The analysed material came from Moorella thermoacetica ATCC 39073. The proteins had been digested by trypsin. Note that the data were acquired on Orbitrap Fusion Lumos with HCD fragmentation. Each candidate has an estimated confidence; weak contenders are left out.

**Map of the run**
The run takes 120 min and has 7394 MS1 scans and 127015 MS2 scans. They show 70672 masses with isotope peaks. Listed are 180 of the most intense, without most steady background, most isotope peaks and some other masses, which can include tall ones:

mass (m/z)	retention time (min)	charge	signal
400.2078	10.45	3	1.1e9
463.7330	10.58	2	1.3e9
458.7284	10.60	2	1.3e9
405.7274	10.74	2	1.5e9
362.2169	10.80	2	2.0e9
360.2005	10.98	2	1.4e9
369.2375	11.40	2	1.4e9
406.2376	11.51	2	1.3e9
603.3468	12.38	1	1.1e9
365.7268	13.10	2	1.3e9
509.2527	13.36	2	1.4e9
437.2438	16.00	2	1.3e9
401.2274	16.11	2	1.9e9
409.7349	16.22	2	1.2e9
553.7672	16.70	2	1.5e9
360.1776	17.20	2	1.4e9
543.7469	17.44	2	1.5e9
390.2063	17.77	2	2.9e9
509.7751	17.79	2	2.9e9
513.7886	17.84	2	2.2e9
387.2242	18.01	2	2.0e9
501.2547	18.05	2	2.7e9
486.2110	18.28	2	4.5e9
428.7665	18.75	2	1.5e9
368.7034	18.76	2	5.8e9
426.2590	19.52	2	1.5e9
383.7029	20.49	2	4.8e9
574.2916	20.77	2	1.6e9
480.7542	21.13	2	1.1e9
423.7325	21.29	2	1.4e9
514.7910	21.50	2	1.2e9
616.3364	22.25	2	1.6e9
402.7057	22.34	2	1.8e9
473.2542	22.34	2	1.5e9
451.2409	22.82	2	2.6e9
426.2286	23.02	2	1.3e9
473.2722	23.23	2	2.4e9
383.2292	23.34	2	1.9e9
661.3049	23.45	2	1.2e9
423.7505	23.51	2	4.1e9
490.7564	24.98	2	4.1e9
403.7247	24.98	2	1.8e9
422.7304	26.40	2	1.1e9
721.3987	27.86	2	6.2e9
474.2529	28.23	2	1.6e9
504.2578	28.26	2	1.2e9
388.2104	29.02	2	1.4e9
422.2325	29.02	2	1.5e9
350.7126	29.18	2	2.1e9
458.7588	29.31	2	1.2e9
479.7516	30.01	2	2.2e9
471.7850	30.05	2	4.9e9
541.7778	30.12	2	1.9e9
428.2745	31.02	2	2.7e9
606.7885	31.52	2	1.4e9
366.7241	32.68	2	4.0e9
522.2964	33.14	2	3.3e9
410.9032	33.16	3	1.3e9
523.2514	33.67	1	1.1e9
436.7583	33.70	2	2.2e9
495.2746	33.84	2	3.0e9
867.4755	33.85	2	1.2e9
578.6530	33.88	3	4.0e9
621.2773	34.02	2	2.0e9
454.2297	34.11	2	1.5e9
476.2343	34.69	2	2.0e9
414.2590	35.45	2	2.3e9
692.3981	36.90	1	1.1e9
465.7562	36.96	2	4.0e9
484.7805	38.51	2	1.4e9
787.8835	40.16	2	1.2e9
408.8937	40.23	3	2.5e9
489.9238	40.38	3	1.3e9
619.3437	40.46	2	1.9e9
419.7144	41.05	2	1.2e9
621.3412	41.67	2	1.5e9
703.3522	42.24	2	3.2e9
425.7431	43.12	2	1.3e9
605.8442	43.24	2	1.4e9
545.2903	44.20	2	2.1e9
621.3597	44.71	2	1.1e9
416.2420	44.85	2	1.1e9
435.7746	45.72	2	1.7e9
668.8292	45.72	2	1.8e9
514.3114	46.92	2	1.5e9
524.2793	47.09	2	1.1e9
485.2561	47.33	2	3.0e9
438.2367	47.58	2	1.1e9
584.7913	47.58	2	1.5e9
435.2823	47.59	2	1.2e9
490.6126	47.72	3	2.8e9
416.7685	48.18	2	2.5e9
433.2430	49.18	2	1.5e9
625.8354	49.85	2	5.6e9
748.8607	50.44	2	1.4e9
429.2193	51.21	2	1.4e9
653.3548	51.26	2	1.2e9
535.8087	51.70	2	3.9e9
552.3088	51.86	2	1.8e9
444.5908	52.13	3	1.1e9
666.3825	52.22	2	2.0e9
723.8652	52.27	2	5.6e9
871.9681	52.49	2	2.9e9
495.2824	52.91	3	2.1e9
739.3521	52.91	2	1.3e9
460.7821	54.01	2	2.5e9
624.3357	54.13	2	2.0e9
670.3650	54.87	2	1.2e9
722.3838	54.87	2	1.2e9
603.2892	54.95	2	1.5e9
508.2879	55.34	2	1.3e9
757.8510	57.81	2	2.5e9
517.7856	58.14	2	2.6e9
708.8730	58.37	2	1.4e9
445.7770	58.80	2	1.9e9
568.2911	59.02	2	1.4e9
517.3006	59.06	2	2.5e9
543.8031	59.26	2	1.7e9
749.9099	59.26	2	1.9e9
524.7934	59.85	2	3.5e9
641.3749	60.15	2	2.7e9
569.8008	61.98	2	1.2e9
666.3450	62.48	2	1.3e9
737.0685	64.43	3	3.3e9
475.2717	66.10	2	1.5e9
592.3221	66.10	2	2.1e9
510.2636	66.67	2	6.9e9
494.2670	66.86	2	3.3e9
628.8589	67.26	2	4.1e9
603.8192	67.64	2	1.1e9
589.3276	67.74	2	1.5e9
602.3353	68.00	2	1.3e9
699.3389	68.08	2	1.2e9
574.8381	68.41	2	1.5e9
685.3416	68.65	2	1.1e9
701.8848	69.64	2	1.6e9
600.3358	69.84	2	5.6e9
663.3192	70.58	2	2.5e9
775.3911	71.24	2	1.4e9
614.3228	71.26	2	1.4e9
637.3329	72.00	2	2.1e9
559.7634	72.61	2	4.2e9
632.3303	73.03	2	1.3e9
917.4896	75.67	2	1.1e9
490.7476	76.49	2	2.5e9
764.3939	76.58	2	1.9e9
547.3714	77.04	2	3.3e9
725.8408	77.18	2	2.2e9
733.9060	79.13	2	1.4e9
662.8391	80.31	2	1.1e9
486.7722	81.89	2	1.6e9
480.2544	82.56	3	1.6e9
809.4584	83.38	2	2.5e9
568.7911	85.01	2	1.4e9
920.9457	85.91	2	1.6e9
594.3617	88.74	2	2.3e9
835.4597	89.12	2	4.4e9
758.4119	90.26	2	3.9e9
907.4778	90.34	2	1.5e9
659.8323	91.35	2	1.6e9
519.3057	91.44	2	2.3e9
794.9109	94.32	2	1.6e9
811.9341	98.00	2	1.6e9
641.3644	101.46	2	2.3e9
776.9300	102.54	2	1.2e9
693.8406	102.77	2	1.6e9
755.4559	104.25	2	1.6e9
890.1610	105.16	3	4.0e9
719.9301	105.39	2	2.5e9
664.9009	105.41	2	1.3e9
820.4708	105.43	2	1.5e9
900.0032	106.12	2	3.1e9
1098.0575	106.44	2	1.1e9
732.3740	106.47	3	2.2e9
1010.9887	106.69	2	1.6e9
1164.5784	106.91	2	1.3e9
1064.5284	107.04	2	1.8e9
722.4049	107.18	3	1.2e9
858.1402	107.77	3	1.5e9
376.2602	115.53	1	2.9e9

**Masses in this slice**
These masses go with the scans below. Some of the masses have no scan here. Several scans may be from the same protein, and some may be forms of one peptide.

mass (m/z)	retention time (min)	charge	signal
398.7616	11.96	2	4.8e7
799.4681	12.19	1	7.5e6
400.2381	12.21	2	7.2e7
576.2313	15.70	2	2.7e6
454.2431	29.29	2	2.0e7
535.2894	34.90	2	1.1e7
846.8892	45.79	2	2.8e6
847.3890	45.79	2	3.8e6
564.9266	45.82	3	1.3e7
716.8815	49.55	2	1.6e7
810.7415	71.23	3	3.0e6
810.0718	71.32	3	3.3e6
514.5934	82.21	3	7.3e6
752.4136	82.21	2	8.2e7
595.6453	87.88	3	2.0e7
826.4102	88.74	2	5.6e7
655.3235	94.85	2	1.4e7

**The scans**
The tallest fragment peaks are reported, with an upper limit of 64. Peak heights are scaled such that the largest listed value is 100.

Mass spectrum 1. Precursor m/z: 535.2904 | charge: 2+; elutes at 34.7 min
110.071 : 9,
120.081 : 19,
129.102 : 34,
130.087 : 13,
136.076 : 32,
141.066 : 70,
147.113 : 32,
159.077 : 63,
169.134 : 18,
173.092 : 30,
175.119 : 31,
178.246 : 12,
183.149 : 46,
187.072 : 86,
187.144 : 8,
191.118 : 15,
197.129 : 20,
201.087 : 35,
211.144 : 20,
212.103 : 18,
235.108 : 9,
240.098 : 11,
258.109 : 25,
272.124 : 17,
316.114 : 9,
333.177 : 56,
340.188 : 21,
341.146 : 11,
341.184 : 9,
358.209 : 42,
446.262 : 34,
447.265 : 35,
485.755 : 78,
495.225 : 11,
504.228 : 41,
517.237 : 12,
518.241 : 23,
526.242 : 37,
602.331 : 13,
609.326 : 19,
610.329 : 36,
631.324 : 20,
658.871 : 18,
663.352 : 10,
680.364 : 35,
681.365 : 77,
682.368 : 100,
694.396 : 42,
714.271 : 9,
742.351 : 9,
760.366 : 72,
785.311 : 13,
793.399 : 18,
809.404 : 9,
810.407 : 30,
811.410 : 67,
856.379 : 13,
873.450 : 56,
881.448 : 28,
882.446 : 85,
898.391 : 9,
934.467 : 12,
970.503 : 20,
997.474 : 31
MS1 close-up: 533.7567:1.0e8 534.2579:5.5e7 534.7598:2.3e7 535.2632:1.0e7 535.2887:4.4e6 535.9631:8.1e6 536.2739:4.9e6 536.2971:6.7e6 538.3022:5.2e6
Peak annotations:
  129.102 y1-H2O
  130.087 y1-NH3
  147.113 y1
  169.134 a2
  197.129 b2
  340.188 PIE internal
  341.184 y3-NH3
  358.209 y3
  485.755 y8 2+
  518.241 y4
  631.324 y5
  742.351 y6-H2O
  760.366 y6
  873.450 y7
  970.503 y8
Putative peptide: VPIEIC[Carbamidomethyl]PNK (prob. 99%)
Source protein: Riboflavin biosynthesis protein RibBA (ribBA, Q2RK05)
Probable co-eluting peptide: ADAEAYLGEK (2+, m/z 533.76): b2 187.072, b3 258.109, y3 333.177, y4 446.262, y5 609.326, y6 680.364, y7 809.404

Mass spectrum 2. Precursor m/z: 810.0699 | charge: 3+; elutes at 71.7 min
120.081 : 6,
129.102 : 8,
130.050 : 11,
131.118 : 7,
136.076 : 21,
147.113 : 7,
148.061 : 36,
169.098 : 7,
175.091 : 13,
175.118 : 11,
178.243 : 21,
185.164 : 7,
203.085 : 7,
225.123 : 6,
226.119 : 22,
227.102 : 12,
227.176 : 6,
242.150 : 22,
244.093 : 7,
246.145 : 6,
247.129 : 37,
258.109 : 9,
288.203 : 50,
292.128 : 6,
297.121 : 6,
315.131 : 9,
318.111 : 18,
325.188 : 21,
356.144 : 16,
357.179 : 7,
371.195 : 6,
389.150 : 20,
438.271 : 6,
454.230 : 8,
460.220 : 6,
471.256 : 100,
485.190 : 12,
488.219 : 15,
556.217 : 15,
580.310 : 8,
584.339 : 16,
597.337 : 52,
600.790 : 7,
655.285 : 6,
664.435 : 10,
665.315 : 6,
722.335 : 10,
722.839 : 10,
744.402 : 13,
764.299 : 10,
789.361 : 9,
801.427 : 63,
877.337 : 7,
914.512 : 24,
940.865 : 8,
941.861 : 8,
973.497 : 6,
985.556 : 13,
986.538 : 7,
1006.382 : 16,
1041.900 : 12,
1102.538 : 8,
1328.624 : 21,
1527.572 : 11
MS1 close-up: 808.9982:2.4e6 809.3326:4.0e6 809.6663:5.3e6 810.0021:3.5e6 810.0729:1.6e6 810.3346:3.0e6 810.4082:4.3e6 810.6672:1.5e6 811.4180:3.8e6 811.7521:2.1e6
Peak annotations:
  120.081 imm. F
  175.118 y1
  225.123 b2-NH3
  242.150 b2
  288.203 y2
  297.121 EAN-H2O internal
  315.131 EAN internal
  371.195 b3
  580.310 y5-NH3
  597.337 y5
  600.790 b11 2+
  722.335 b13 2+
  722.839 b13 2+ M+1
  744.402 y6
  801.427 y7
  914.512 y8
  985.556 y9
Putative peptide: LQEEGKDTVEANEALGFPPDLR (prob. 90%)
Source protein: Riboflavin biosynthesis protein RibBA (ribBA, Q2RK05)

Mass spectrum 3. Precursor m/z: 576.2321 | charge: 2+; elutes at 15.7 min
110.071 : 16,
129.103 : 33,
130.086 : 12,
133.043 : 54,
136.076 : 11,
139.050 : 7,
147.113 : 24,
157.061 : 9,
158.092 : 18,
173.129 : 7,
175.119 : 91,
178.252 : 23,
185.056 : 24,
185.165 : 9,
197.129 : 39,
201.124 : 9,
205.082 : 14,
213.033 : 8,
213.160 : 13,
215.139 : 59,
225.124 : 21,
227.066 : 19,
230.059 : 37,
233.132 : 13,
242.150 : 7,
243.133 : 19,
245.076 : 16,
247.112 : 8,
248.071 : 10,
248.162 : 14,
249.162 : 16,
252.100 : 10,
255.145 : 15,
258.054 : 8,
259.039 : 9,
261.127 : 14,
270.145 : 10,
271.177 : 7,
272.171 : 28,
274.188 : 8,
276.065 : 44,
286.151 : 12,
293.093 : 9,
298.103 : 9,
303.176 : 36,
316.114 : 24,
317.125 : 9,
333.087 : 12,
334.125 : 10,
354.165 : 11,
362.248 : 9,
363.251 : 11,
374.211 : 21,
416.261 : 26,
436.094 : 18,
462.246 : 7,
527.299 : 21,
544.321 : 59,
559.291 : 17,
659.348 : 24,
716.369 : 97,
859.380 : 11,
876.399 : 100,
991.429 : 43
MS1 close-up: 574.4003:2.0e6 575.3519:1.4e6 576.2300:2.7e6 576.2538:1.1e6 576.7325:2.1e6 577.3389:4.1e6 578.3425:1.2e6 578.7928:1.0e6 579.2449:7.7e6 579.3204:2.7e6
Peak annotations:
  133.043 a1
  158.092 y1-NH3
  175.119 y1
  242.150 QL internal
  248.071 a2
  258.054 b2-H2O
  276.065 b2
  286.151 y2-NH3
  303.176 y2
  333.087 DC[Carbamidomethyl]G internal
  416.261 y3
  436.094 b3
  527.299 y4-NH3
  544.321 y4
  659.348 y5
  716.369 y6
  859.380 y7-NH3
  876.399 y7
  991.429 y8
Putative peptide: C[Carbamidomethyl]DC[Carbamidomethyl]GDQLQR (prob. 99%)
Source protein: Riboflavin biosynthesis protein RibBA (ribBA, Q2RK05)

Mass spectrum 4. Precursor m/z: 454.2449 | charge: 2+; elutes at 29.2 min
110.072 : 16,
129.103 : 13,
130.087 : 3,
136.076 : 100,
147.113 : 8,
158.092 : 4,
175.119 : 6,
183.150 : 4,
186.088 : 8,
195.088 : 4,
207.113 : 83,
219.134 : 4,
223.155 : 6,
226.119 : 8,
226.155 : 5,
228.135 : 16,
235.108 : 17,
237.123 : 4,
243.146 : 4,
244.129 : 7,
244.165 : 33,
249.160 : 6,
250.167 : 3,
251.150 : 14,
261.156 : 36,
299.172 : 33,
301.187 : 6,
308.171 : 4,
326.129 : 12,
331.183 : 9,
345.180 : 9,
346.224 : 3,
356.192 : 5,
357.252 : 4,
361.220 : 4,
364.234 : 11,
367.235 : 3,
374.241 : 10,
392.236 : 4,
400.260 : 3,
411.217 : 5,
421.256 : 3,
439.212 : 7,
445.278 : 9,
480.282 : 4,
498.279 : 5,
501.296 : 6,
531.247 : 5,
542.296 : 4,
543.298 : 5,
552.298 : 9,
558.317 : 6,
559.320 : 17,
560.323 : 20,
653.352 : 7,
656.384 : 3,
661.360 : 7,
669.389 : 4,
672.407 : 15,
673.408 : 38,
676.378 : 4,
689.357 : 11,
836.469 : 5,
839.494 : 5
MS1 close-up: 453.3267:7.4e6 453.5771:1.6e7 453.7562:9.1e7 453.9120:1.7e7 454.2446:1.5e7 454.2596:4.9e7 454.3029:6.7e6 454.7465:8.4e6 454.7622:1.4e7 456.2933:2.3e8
Peak annotations:
  110.072 imm. H
  219.134 y2
  326.129 b3
  345.180 b6 2+
  356.192 y3
  411.217 a4
  439.212 b4
  552.298 b5
  661.360 a6
  689.357 b6
Putative peptide: MGHLLHIS (prob. 90%)
Source protein: Riboflavin biosynthesis protein RibBA (ribBA, Q2RK05)
Probable co-eluting peptide: AYLNAINK (2+, m/z 453.76): y1 147.113, b2 235.108, y2 261.156, y3 374.241, y4 445.278, y5 559.320, y6 672.407

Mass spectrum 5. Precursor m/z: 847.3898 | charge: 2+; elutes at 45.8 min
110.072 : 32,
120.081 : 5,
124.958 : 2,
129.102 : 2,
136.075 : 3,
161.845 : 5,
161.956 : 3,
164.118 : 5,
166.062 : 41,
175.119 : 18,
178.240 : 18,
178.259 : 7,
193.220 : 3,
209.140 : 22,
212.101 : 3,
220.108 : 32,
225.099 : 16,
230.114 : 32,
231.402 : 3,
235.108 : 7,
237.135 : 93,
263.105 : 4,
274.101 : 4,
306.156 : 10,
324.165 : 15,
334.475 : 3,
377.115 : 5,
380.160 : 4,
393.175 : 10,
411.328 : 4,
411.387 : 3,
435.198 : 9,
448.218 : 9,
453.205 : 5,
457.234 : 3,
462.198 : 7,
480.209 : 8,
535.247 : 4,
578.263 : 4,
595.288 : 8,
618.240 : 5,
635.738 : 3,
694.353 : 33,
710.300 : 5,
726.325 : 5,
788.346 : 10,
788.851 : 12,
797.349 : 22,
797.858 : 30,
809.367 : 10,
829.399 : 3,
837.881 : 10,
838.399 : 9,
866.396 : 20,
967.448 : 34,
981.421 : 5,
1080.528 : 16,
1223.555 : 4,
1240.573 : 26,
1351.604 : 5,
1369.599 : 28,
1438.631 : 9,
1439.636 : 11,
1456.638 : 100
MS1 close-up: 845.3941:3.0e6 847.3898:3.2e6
Peak annotations:
  110.072 imm. H
  120.081 imm. F
  175.119 y1
  209.140 a2
  225.099 HS internal
  237.135 b2
  306.156 b3-H2O
  324.165 b3
  377.115 SEC[Carbamidomethyl] internal
  435.198 b4-H2O
  448.218 y4
  453.205 b4
  578.263 y5-NH3
  595.288 y5
  694.353 y6
  726.325 b6
  788.346 y14-H2O 2+
  788.851 y14-NH3 2+
  797.349 y14 2+
  797.858 y14 2+ M+1
  809.367 y7
  837.881 parent-H2O 2+
  866.396 y8
  967.448 y9
  981.421 b9-H2O
  1080.528 y10
  1223.555 y11-NH3
  1240.573 y11
  1351.604 y12-H2O
  1369.599 y12
  1438.631 y13-H2O
  1439.636 y13-NH3
  1456.638 y13
Putative peptide: VHSEC[Carbamidomethyl]LTGDVFGSER at M+1 (prob. 99%)
Source protein: Riboflavin biosynthesis protein RibBA (ribBA, Q2RK05)

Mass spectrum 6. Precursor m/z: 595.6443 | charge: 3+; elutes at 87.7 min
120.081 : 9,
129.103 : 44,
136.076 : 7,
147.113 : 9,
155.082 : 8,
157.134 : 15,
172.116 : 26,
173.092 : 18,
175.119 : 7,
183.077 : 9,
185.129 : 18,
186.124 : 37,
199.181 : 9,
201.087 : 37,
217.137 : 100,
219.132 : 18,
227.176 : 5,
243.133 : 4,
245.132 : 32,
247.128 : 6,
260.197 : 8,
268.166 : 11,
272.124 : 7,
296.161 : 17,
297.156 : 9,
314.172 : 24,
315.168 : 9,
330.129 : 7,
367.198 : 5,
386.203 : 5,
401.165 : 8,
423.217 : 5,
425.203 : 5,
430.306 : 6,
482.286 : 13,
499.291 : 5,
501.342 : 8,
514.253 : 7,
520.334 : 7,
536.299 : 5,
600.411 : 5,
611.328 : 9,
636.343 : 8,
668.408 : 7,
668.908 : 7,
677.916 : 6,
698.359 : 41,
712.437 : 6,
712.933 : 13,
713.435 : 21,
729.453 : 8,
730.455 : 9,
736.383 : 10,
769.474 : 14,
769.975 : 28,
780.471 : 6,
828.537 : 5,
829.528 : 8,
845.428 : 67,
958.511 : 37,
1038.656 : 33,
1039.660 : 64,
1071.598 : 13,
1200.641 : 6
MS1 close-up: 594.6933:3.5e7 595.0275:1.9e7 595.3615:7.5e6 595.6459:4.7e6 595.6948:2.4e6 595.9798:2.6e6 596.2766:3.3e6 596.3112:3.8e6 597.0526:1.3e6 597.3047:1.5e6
Peak annotations:
  120.081 imm. F
  173.092 a2
  175.119 y1
  183.077 b2-H2O
  201.087 b2
  272.124 AEA internal
  296.161 b3-H2O
  314.172 b3
  330.129 EAE internal
  367.198 b4-H2O
  401.165 AEAE internal
  423.217 y7 2+
  482.286 y4
  514.253 b5
  536.299 y9 2+
  611.328 y5
  636.343 y11 2+
  698.359 y6
  736.383 y13 2+
  845.428 y7
  958.511 y8
  1071.598 y9
  1200.641 y10
Putative peptide: EAIAEAELLFSEGHIR (prob. 99%)
Source protein: HEPN domain-containing protein (Moth_1393, Q2RIN3)
Probable co-eluting peptide: MIIAEGKPLVEVAGLIK (3+, m/z 594.36): y1 147.113, b2 245.132, y2 260.197, y4 430.306, y5 501.342, y6 600.411, y7 729.453, y10 1038.656

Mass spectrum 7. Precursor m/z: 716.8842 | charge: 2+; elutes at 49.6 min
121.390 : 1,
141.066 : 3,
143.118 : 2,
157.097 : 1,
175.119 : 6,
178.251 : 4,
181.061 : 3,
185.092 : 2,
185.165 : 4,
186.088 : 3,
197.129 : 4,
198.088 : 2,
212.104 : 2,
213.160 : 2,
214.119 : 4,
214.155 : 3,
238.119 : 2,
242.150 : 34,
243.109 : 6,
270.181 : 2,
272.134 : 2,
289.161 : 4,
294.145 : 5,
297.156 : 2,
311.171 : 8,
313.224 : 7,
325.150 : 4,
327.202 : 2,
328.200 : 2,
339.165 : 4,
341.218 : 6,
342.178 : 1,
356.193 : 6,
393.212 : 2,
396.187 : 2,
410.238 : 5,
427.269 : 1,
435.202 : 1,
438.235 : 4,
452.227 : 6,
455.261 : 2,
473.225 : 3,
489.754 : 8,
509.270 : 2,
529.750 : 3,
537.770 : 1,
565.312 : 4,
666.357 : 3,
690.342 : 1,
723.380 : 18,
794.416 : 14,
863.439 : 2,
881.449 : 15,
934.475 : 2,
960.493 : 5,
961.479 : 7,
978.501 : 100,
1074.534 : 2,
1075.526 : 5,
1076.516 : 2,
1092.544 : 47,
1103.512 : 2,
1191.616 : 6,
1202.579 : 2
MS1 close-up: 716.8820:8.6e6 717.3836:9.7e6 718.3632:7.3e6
Peak annotations:
  157.097 PS-CO internal
  175.119 y1
  185.092 PS internal
  185.165 LV-CO internal
  212.104 NP internal
  213.160 LV internal
  214.119 VN internal
  214.155 a3
  242.150 b3
  270.181 GLV internal
  272.134 y2-NH3
  289.161 y2
  311.171 VNP internal
  313.224 a4
  327.202 LVN internal
  341.218 b4
  427.269 a5
  435.202 y3-NH3
  438.235 b5-NH3
  452.227 y3
  455.261 b5
  489.754 y9 2+
  537.770 y10-H2O 2+
  565.312 y4
  666.357 y5
  723.380 y6
  794.416 y7
  863.439 y8-H2O
  881.449 y8
  960.493 y9-H2O
  961.479 y9-NH3
  978.501 y9
  1074.534 y10-H2O
  1075.526 y10-NH3
  1092.544 y10
  1191.616 y11
Putative peptide: AGLVNPSAGTLYNR (prob. 99%)
Source protein: HEPN domain-containing protein (Moth_1393, Q2RIN3)

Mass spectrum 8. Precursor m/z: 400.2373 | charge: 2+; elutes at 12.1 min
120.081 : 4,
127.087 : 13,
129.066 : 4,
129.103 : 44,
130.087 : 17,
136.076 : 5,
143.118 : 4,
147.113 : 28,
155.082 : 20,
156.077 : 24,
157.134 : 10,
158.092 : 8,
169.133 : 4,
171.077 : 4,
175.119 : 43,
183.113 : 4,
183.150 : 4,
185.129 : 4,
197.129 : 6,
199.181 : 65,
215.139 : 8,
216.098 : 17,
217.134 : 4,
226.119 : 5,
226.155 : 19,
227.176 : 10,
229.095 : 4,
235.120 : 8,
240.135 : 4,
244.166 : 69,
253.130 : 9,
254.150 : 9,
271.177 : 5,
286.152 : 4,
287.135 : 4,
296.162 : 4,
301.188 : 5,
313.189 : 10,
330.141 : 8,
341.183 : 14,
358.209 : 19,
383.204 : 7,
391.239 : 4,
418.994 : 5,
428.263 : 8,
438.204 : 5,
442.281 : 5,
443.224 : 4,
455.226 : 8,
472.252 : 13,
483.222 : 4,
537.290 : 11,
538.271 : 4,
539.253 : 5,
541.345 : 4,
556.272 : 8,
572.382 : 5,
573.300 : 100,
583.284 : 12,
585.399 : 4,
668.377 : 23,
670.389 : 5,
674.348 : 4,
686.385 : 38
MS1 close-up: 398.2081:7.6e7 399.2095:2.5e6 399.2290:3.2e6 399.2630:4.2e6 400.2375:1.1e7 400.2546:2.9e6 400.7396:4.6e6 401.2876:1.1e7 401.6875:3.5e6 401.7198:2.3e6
Peak annotations:
  129.103 y1-H2O
  130.087 y1-NH3
  147.113 y1
  197.129 LT-H2O internal
  199.181 a2
  215.139 LT internal
  216.098 TN internal
  226.155 y2-H2O
  227.176 b2
  229.095 NN internal
  244.166 y2
  330.141 TNN internal
  341.183 y3-NH3
  358.209 y3
  443.224 LTNN internal
  455.226 y4-NH3
  472.252 y4
  556.272 y5-NH3
  573.300 y5
  668.377 y6-H2O
  686.385 y6
Putative peptide: LLTNNPK (prob. 99%)
Source protein: Riboflavin biosynthesis protein RibBA (ribBA, Q2RK05)

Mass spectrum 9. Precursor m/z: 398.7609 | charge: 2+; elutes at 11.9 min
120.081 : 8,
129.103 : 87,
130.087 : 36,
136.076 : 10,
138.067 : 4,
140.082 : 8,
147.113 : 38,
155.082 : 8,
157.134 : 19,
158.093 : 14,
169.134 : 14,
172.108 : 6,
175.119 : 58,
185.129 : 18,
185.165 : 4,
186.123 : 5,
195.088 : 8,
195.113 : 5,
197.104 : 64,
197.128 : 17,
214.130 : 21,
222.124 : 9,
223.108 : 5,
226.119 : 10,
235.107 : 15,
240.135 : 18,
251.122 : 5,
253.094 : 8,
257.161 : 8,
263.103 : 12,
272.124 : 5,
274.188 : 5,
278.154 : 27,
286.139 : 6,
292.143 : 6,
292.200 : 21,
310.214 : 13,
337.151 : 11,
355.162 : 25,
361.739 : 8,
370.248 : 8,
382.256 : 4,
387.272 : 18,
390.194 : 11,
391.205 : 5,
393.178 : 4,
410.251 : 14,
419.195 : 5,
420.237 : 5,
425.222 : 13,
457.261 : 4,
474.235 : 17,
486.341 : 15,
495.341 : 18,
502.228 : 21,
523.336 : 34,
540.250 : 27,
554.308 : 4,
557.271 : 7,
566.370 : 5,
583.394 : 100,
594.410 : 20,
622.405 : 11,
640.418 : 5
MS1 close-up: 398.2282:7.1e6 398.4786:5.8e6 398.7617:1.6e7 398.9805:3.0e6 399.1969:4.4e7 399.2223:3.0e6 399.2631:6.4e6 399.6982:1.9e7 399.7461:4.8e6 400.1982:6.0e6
Peak annotations:
  158.093 y1-NH3
  175.119 y1
  197.104 b2-NH3
  214.130 b2
  257.161 y2-NH3
  274.188 y2
  292.200 y5 2+
  310.214 PVL internal
  361.739 y6-NH3 2+
  370.248 y6 2+
  382.256 a4
  387.272 y3
  410.251 b4
  486.341 y4
  495.341 a5
  523.336 b5
  566.370 y5-NH3
  583.394 y5
  594.410 a6
  622.405 b6
Putative peptide: GRPVLVR (prob. 99%)
Source protein: Riboflavin biosynthesis protein RibBA (ribBA, Q2RK05)

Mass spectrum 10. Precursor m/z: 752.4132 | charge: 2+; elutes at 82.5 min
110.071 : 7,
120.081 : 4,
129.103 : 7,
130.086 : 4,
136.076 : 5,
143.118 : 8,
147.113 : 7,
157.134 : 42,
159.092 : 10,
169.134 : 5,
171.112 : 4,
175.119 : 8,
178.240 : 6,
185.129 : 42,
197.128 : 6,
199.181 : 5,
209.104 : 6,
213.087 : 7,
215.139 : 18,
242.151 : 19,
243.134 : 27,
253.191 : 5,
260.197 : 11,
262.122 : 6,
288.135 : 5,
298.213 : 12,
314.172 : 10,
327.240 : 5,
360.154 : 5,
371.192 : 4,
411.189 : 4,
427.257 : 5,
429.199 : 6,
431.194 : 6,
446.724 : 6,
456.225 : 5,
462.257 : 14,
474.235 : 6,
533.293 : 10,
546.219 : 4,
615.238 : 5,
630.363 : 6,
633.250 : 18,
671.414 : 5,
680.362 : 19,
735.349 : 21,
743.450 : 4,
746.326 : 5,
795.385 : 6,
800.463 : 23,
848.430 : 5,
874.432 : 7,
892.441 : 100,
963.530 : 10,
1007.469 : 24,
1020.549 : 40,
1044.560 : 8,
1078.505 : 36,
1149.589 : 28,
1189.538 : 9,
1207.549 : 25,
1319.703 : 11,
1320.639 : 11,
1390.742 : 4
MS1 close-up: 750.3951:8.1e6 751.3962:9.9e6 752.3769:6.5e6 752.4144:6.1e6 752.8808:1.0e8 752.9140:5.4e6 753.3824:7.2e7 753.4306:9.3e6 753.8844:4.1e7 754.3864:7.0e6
Peak annotations:
  136.076 imm. Y
  157.134 a2
  175.119 y1
  185.129 b2
  242.151 b3
  371.192 AGLE internal
  630.363 y5
  743.450 y6
  800.463 y7
  963.530 y8
  1020.549 y9
  1149.589 y10
  1319.703 y12
  1390.742 y13
Putative peptide: IAGLEGYGLQVVER (prob. 99%)
Source protein: Riboflavin biosynthesis protein RibBA (ribBA, Q2RK05)
Probable co-eluting peptide: ALLEADPDFASDLK (2+, m/z 752.88): y1 147.113, y2 260.197, b3 298.213, b4 427.257, y4 462.257, y5 533.293, y6 680.362, y8 892.441, y9 1007.469, y10 1078.505, y11 1207.549, y12 1320.639

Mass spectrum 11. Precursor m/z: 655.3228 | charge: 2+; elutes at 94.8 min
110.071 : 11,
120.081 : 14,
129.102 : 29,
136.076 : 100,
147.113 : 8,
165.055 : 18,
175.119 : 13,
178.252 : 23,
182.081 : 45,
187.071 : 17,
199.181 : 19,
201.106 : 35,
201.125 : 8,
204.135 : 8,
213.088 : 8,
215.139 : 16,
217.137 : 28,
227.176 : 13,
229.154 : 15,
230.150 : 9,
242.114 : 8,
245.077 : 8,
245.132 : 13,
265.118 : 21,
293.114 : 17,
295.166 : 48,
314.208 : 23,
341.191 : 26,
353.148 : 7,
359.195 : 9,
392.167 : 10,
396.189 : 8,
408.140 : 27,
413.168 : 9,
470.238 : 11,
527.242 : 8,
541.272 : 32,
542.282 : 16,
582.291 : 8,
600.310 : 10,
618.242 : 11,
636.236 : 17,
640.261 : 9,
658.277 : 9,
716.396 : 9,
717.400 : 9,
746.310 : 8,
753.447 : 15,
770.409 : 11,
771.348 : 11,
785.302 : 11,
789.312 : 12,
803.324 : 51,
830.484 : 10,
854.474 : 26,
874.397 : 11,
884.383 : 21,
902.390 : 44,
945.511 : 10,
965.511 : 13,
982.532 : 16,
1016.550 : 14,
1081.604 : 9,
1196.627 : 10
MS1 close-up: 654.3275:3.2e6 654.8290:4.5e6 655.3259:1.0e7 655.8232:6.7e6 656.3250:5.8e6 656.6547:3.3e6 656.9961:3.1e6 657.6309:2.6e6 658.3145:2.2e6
Peak annotations:
  136.076 imm. Y
  182.081 y1
  217.137 a2
  245.132 b2
  295.166 y2
  618.242 b5
  746.310 b7
  803.324 b8
  874.397 a9
  884.383 b9-H2O
  902.390 b9
Putative peptide: MIEDEGAGVILY (prob. 99%)
Source protein: Riboflavin biosynthesis protein RibBA (ribBA, Q2RK05)

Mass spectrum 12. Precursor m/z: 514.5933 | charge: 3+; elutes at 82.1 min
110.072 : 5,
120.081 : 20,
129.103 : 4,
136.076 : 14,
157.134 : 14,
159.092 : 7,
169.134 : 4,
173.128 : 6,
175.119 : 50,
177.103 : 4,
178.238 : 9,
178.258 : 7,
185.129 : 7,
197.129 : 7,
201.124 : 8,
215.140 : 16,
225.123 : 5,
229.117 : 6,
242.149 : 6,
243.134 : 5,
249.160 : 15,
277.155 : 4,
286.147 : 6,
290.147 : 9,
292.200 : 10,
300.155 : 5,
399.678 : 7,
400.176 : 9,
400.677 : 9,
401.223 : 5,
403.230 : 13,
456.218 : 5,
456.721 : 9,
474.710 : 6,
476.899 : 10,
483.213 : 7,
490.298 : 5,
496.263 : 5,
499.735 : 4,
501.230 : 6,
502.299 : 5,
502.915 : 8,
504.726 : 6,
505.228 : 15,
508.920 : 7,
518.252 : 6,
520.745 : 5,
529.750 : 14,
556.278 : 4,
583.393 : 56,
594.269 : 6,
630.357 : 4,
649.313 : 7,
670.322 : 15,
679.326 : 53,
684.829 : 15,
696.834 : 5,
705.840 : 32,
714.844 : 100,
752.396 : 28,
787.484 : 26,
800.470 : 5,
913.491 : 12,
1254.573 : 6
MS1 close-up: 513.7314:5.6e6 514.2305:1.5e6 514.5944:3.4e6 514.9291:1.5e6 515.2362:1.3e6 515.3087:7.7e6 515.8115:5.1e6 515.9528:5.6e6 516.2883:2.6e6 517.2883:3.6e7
Against scan 10, the neutral mass is about 37.95 Da heavier. Shared peaks include that scan's b2, b3, y1, y5 and y7.
Peak annotations:
  136.076 imm. Y
  157.134 a2
  175.119 y1
  185.129 b2
  201.124 VE-CO internal
  229.117 VE internal
  242.149 b3
  403.230 y3
  476.899 y13 3+
  502.299 y4
  508.920 parent-NH3 3+
  594.269 y10 2+
  630.357 y5
  670.322 y12-H2O 2+
  679.326 y12 2+
  705.840 y13-H2O 2+
  714.844 y13 2+
  800.470 y7
Putative peptide: IAGLEGYGLQVVER with a calcium ion in place of two protons (+37.947 Da) (unlocalised) (prob. 90%)
Source protein: Riboflavin biosynthesis protein RibBA (ribBA, Q2RK05)

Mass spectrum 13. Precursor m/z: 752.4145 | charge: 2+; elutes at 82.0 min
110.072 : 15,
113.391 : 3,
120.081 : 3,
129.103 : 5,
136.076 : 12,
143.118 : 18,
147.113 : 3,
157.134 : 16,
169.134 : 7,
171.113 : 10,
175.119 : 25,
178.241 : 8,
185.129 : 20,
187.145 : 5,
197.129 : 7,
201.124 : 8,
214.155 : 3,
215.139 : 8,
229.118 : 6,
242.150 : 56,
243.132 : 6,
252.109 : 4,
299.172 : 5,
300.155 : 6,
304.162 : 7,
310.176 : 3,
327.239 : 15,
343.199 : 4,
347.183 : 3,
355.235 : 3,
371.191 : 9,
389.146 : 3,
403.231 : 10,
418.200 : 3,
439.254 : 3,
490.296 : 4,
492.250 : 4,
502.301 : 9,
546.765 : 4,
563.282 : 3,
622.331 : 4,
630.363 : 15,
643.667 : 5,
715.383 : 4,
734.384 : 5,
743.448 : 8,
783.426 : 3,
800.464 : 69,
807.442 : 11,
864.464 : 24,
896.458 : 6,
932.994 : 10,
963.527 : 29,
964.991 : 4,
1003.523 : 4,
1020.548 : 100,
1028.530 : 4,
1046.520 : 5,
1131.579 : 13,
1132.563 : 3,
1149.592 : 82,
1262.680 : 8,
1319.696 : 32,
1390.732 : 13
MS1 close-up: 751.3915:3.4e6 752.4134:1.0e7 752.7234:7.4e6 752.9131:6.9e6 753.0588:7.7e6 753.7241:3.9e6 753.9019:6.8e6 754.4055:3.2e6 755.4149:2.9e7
Same precursor as scan 10. The peaks in common include scan 10's y5, y6, y7, y8, y9, y10, y12 and y13.
Peak annotations:
  136.076 imm. Y
  143.118 GL-CO internal
  157.134 a2
  171.113 GL internal
  175.119 y1
  185.129 b2
  201.124 VE-CO internal
  214.155 a3
  215.139 LE-CO internal
  229.118 VE internal
  242.150 b3
  243.132 LE internal
  299.172 GLQ internal
  300.155 GLE internal
  304.162 y2
  327.239 a4
  355.235 b4
  371.191 AGLE internal
  403.231 y3
  502.301 y4
  630.363 y5
  743.448 y6
  800.464 y7
  963.527 y8
  1003.523 y9-NH3
  1020.548 y9
  1131.579 y10-H2O
  1132.563 y10-NH3
  1149.592 y10
  1262.680 y11
  1319.696 y12
  1390.732 y13
Putative peptide: IAGLEGYGLQVVER (prob. 99%)
Source protein: Riboflavin biosynthesis protein RibBA (ribBA, Q2RK05)

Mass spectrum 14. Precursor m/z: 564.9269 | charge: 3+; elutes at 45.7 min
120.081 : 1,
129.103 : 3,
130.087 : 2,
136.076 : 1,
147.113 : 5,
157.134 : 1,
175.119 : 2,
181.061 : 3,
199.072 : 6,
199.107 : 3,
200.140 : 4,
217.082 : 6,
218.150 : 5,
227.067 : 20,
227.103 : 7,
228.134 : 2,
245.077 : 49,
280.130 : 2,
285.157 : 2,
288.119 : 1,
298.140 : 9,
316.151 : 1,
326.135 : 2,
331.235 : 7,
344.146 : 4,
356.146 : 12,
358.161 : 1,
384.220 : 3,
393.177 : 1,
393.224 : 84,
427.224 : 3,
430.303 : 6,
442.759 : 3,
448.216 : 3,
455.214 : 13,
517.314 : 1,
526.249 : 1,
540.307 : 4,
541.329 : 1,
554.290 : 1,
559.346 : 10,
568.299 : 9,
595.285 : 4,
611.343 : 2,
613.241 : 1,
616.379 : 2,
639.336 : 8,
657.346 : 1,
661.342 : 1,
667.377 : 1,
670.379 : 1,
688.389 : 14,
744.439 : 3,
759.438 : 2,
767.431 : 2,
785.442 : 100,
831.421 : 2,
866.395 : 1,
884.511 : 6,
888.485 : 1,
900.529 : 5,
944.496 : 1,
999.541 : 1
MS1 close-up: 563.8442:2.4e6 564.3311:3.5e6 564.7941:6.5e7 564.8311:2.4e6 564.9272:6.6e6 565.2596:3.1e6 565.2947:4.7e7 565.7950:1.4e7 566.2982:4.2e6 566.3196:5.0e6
Peak annotations:
  120.081 imm. F
  175.119 y1
  448.216 y4
  595.285 y5
  613.241 b5
  866.395 y8
Putative peptide: VHSEC[Carbamidomethyl]LTGDVFGSER (prob. 90%)
Source protein: Riboflavin biosynthesis protein RibBA (ribBA, Q2RK05)
Probable co-eluting peptide: EDVPEEVLAK (2+, m/z 564.79): y1 147.113, y2 218.150, b2 245.077, y3 331.235, b3 344.146, y4 430.303, y5 559.346, y6 688.389, y7 785.442, y8 884.511, y9 999.541

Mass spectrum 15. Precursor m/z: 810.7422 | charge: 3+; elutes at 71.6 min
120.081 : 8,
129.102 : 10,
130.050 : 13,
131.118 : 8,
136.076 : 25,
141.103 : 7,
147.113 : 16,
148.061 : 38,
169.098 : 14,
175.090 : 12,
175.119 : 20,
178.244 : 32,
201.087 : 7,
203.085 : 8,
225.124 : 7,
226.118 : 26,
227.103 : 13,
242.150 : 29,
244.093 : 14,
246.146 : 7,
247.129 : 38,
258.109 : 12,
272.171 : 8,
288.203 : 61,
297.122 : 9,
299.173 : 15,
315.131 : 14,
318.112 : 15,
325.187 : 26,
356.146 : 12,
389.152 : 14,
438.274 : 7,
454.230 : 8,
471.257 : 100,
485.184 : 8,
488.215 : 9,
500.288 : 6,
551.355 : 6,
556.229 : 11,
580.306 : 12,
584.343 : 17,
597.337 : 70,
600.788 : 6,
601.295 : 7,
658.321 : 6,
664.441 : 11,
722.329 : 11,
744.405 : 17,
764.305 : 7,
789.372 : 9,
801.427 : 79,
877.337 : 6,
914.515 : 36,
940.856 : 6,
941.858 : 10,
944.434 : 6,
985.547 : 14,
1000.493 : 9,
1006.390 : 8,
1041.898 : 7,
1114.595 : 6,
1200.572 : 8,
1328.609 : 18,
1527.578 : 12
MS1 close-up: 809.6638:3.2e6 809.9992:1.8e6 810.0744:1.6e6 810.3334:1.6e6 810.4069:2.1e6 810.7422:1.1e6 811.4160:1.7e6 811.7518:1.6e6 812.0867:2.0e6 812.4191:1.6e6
Peak annotations:
  120.081 imm. F
  175.119 y1
  225.124 b2-NH3
  242.150 b2
  288.203 y2
  297.122 EAN-H2O internal
  299.173 y5 2+
  315.131 EAN internal
  500.288 y4
  580.306 y5-NH3
  597.337 y5
  600.788 b11 2+
  722.329 b13 2+
  744.405 y6
  801.427 y7
  914.515 y8
  985.547 y9
  1000.493 b9
  1114.595 y10
  1200.572 b11
Putative peptide: LQEEGKDTVEANEALGFPPDLR at M+2 (prob. 99%)
Source protein: Riboflavin biosynthesis protein RibBA (ribBA, Q2RK05)

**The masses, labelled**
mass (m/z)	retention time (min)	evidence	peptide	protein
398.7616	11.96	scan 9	GRPVLVR	ribBA
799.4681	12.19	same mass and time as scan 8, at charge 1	LLTNNPK	ribBA
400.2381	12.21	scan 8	LLTNNPK	ribBA
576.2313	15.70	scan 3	C[Carbamidomethyl]DC[Carbamidomethyl]GDQLQR	ribBA
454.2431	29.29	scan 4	MGHLLHIS	ribBA
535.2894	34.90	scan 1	VPIEIC[Carbamidomethyl]PNK	ribBA
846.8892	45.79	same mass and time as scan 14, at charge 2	VHSEC[Carbamidomethyl]LTGDVFGSER	ribBA
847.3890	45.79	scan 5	VHSEC[Carbamidomethyl]LTGDVFGSER at M+1	ribBA
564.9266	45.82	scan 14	VHSEC[Carbamidomethyl]LTGDVFGSER	ribBA
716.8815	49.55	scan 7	AGLVNPSAGTLYNR	HEPN domain-containing protein (Q2RIN3)
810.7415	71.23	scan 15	LQEEGKDTVEANEALGFPPDLR at M+2	ribBA
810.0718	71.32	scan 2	LQEEGKDTVEANEALGFPPDLR	ribBA
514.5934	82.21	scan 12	IAGLEGYGLQVVER plus a calcium ion in place of two protons (+37.947 Da), site not determined	ribBA
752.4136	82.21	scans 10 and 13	IAGLEGYGLQVVER	ribBA
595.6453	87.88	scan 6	EAIAEAELLFSEGHIR	HEPN domain-containing protein (Q2RIN3)
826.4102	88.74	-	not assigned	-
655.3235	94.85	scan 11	MIEDEGAGVILY	ribBA

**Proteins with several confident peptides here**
- Scans 1, 2, 3, 4, 5, 8, 9, 10, 11, 12, 13, 14 and 15: 9 peptides of Riboflavin biosynthesis protein RibBA (ribBA, Q2RK05). These scans cover residues 249-279, 283-294, 313-334, 353-359, 361-383 and 396-403 of its 403 residues.
- Scans 6 and 7: 2 peptides of HEPN domain-containing protein (Moth_1393, Q2RIN3). These scans cover residues 18-33 and 75-88 of its 135 residues.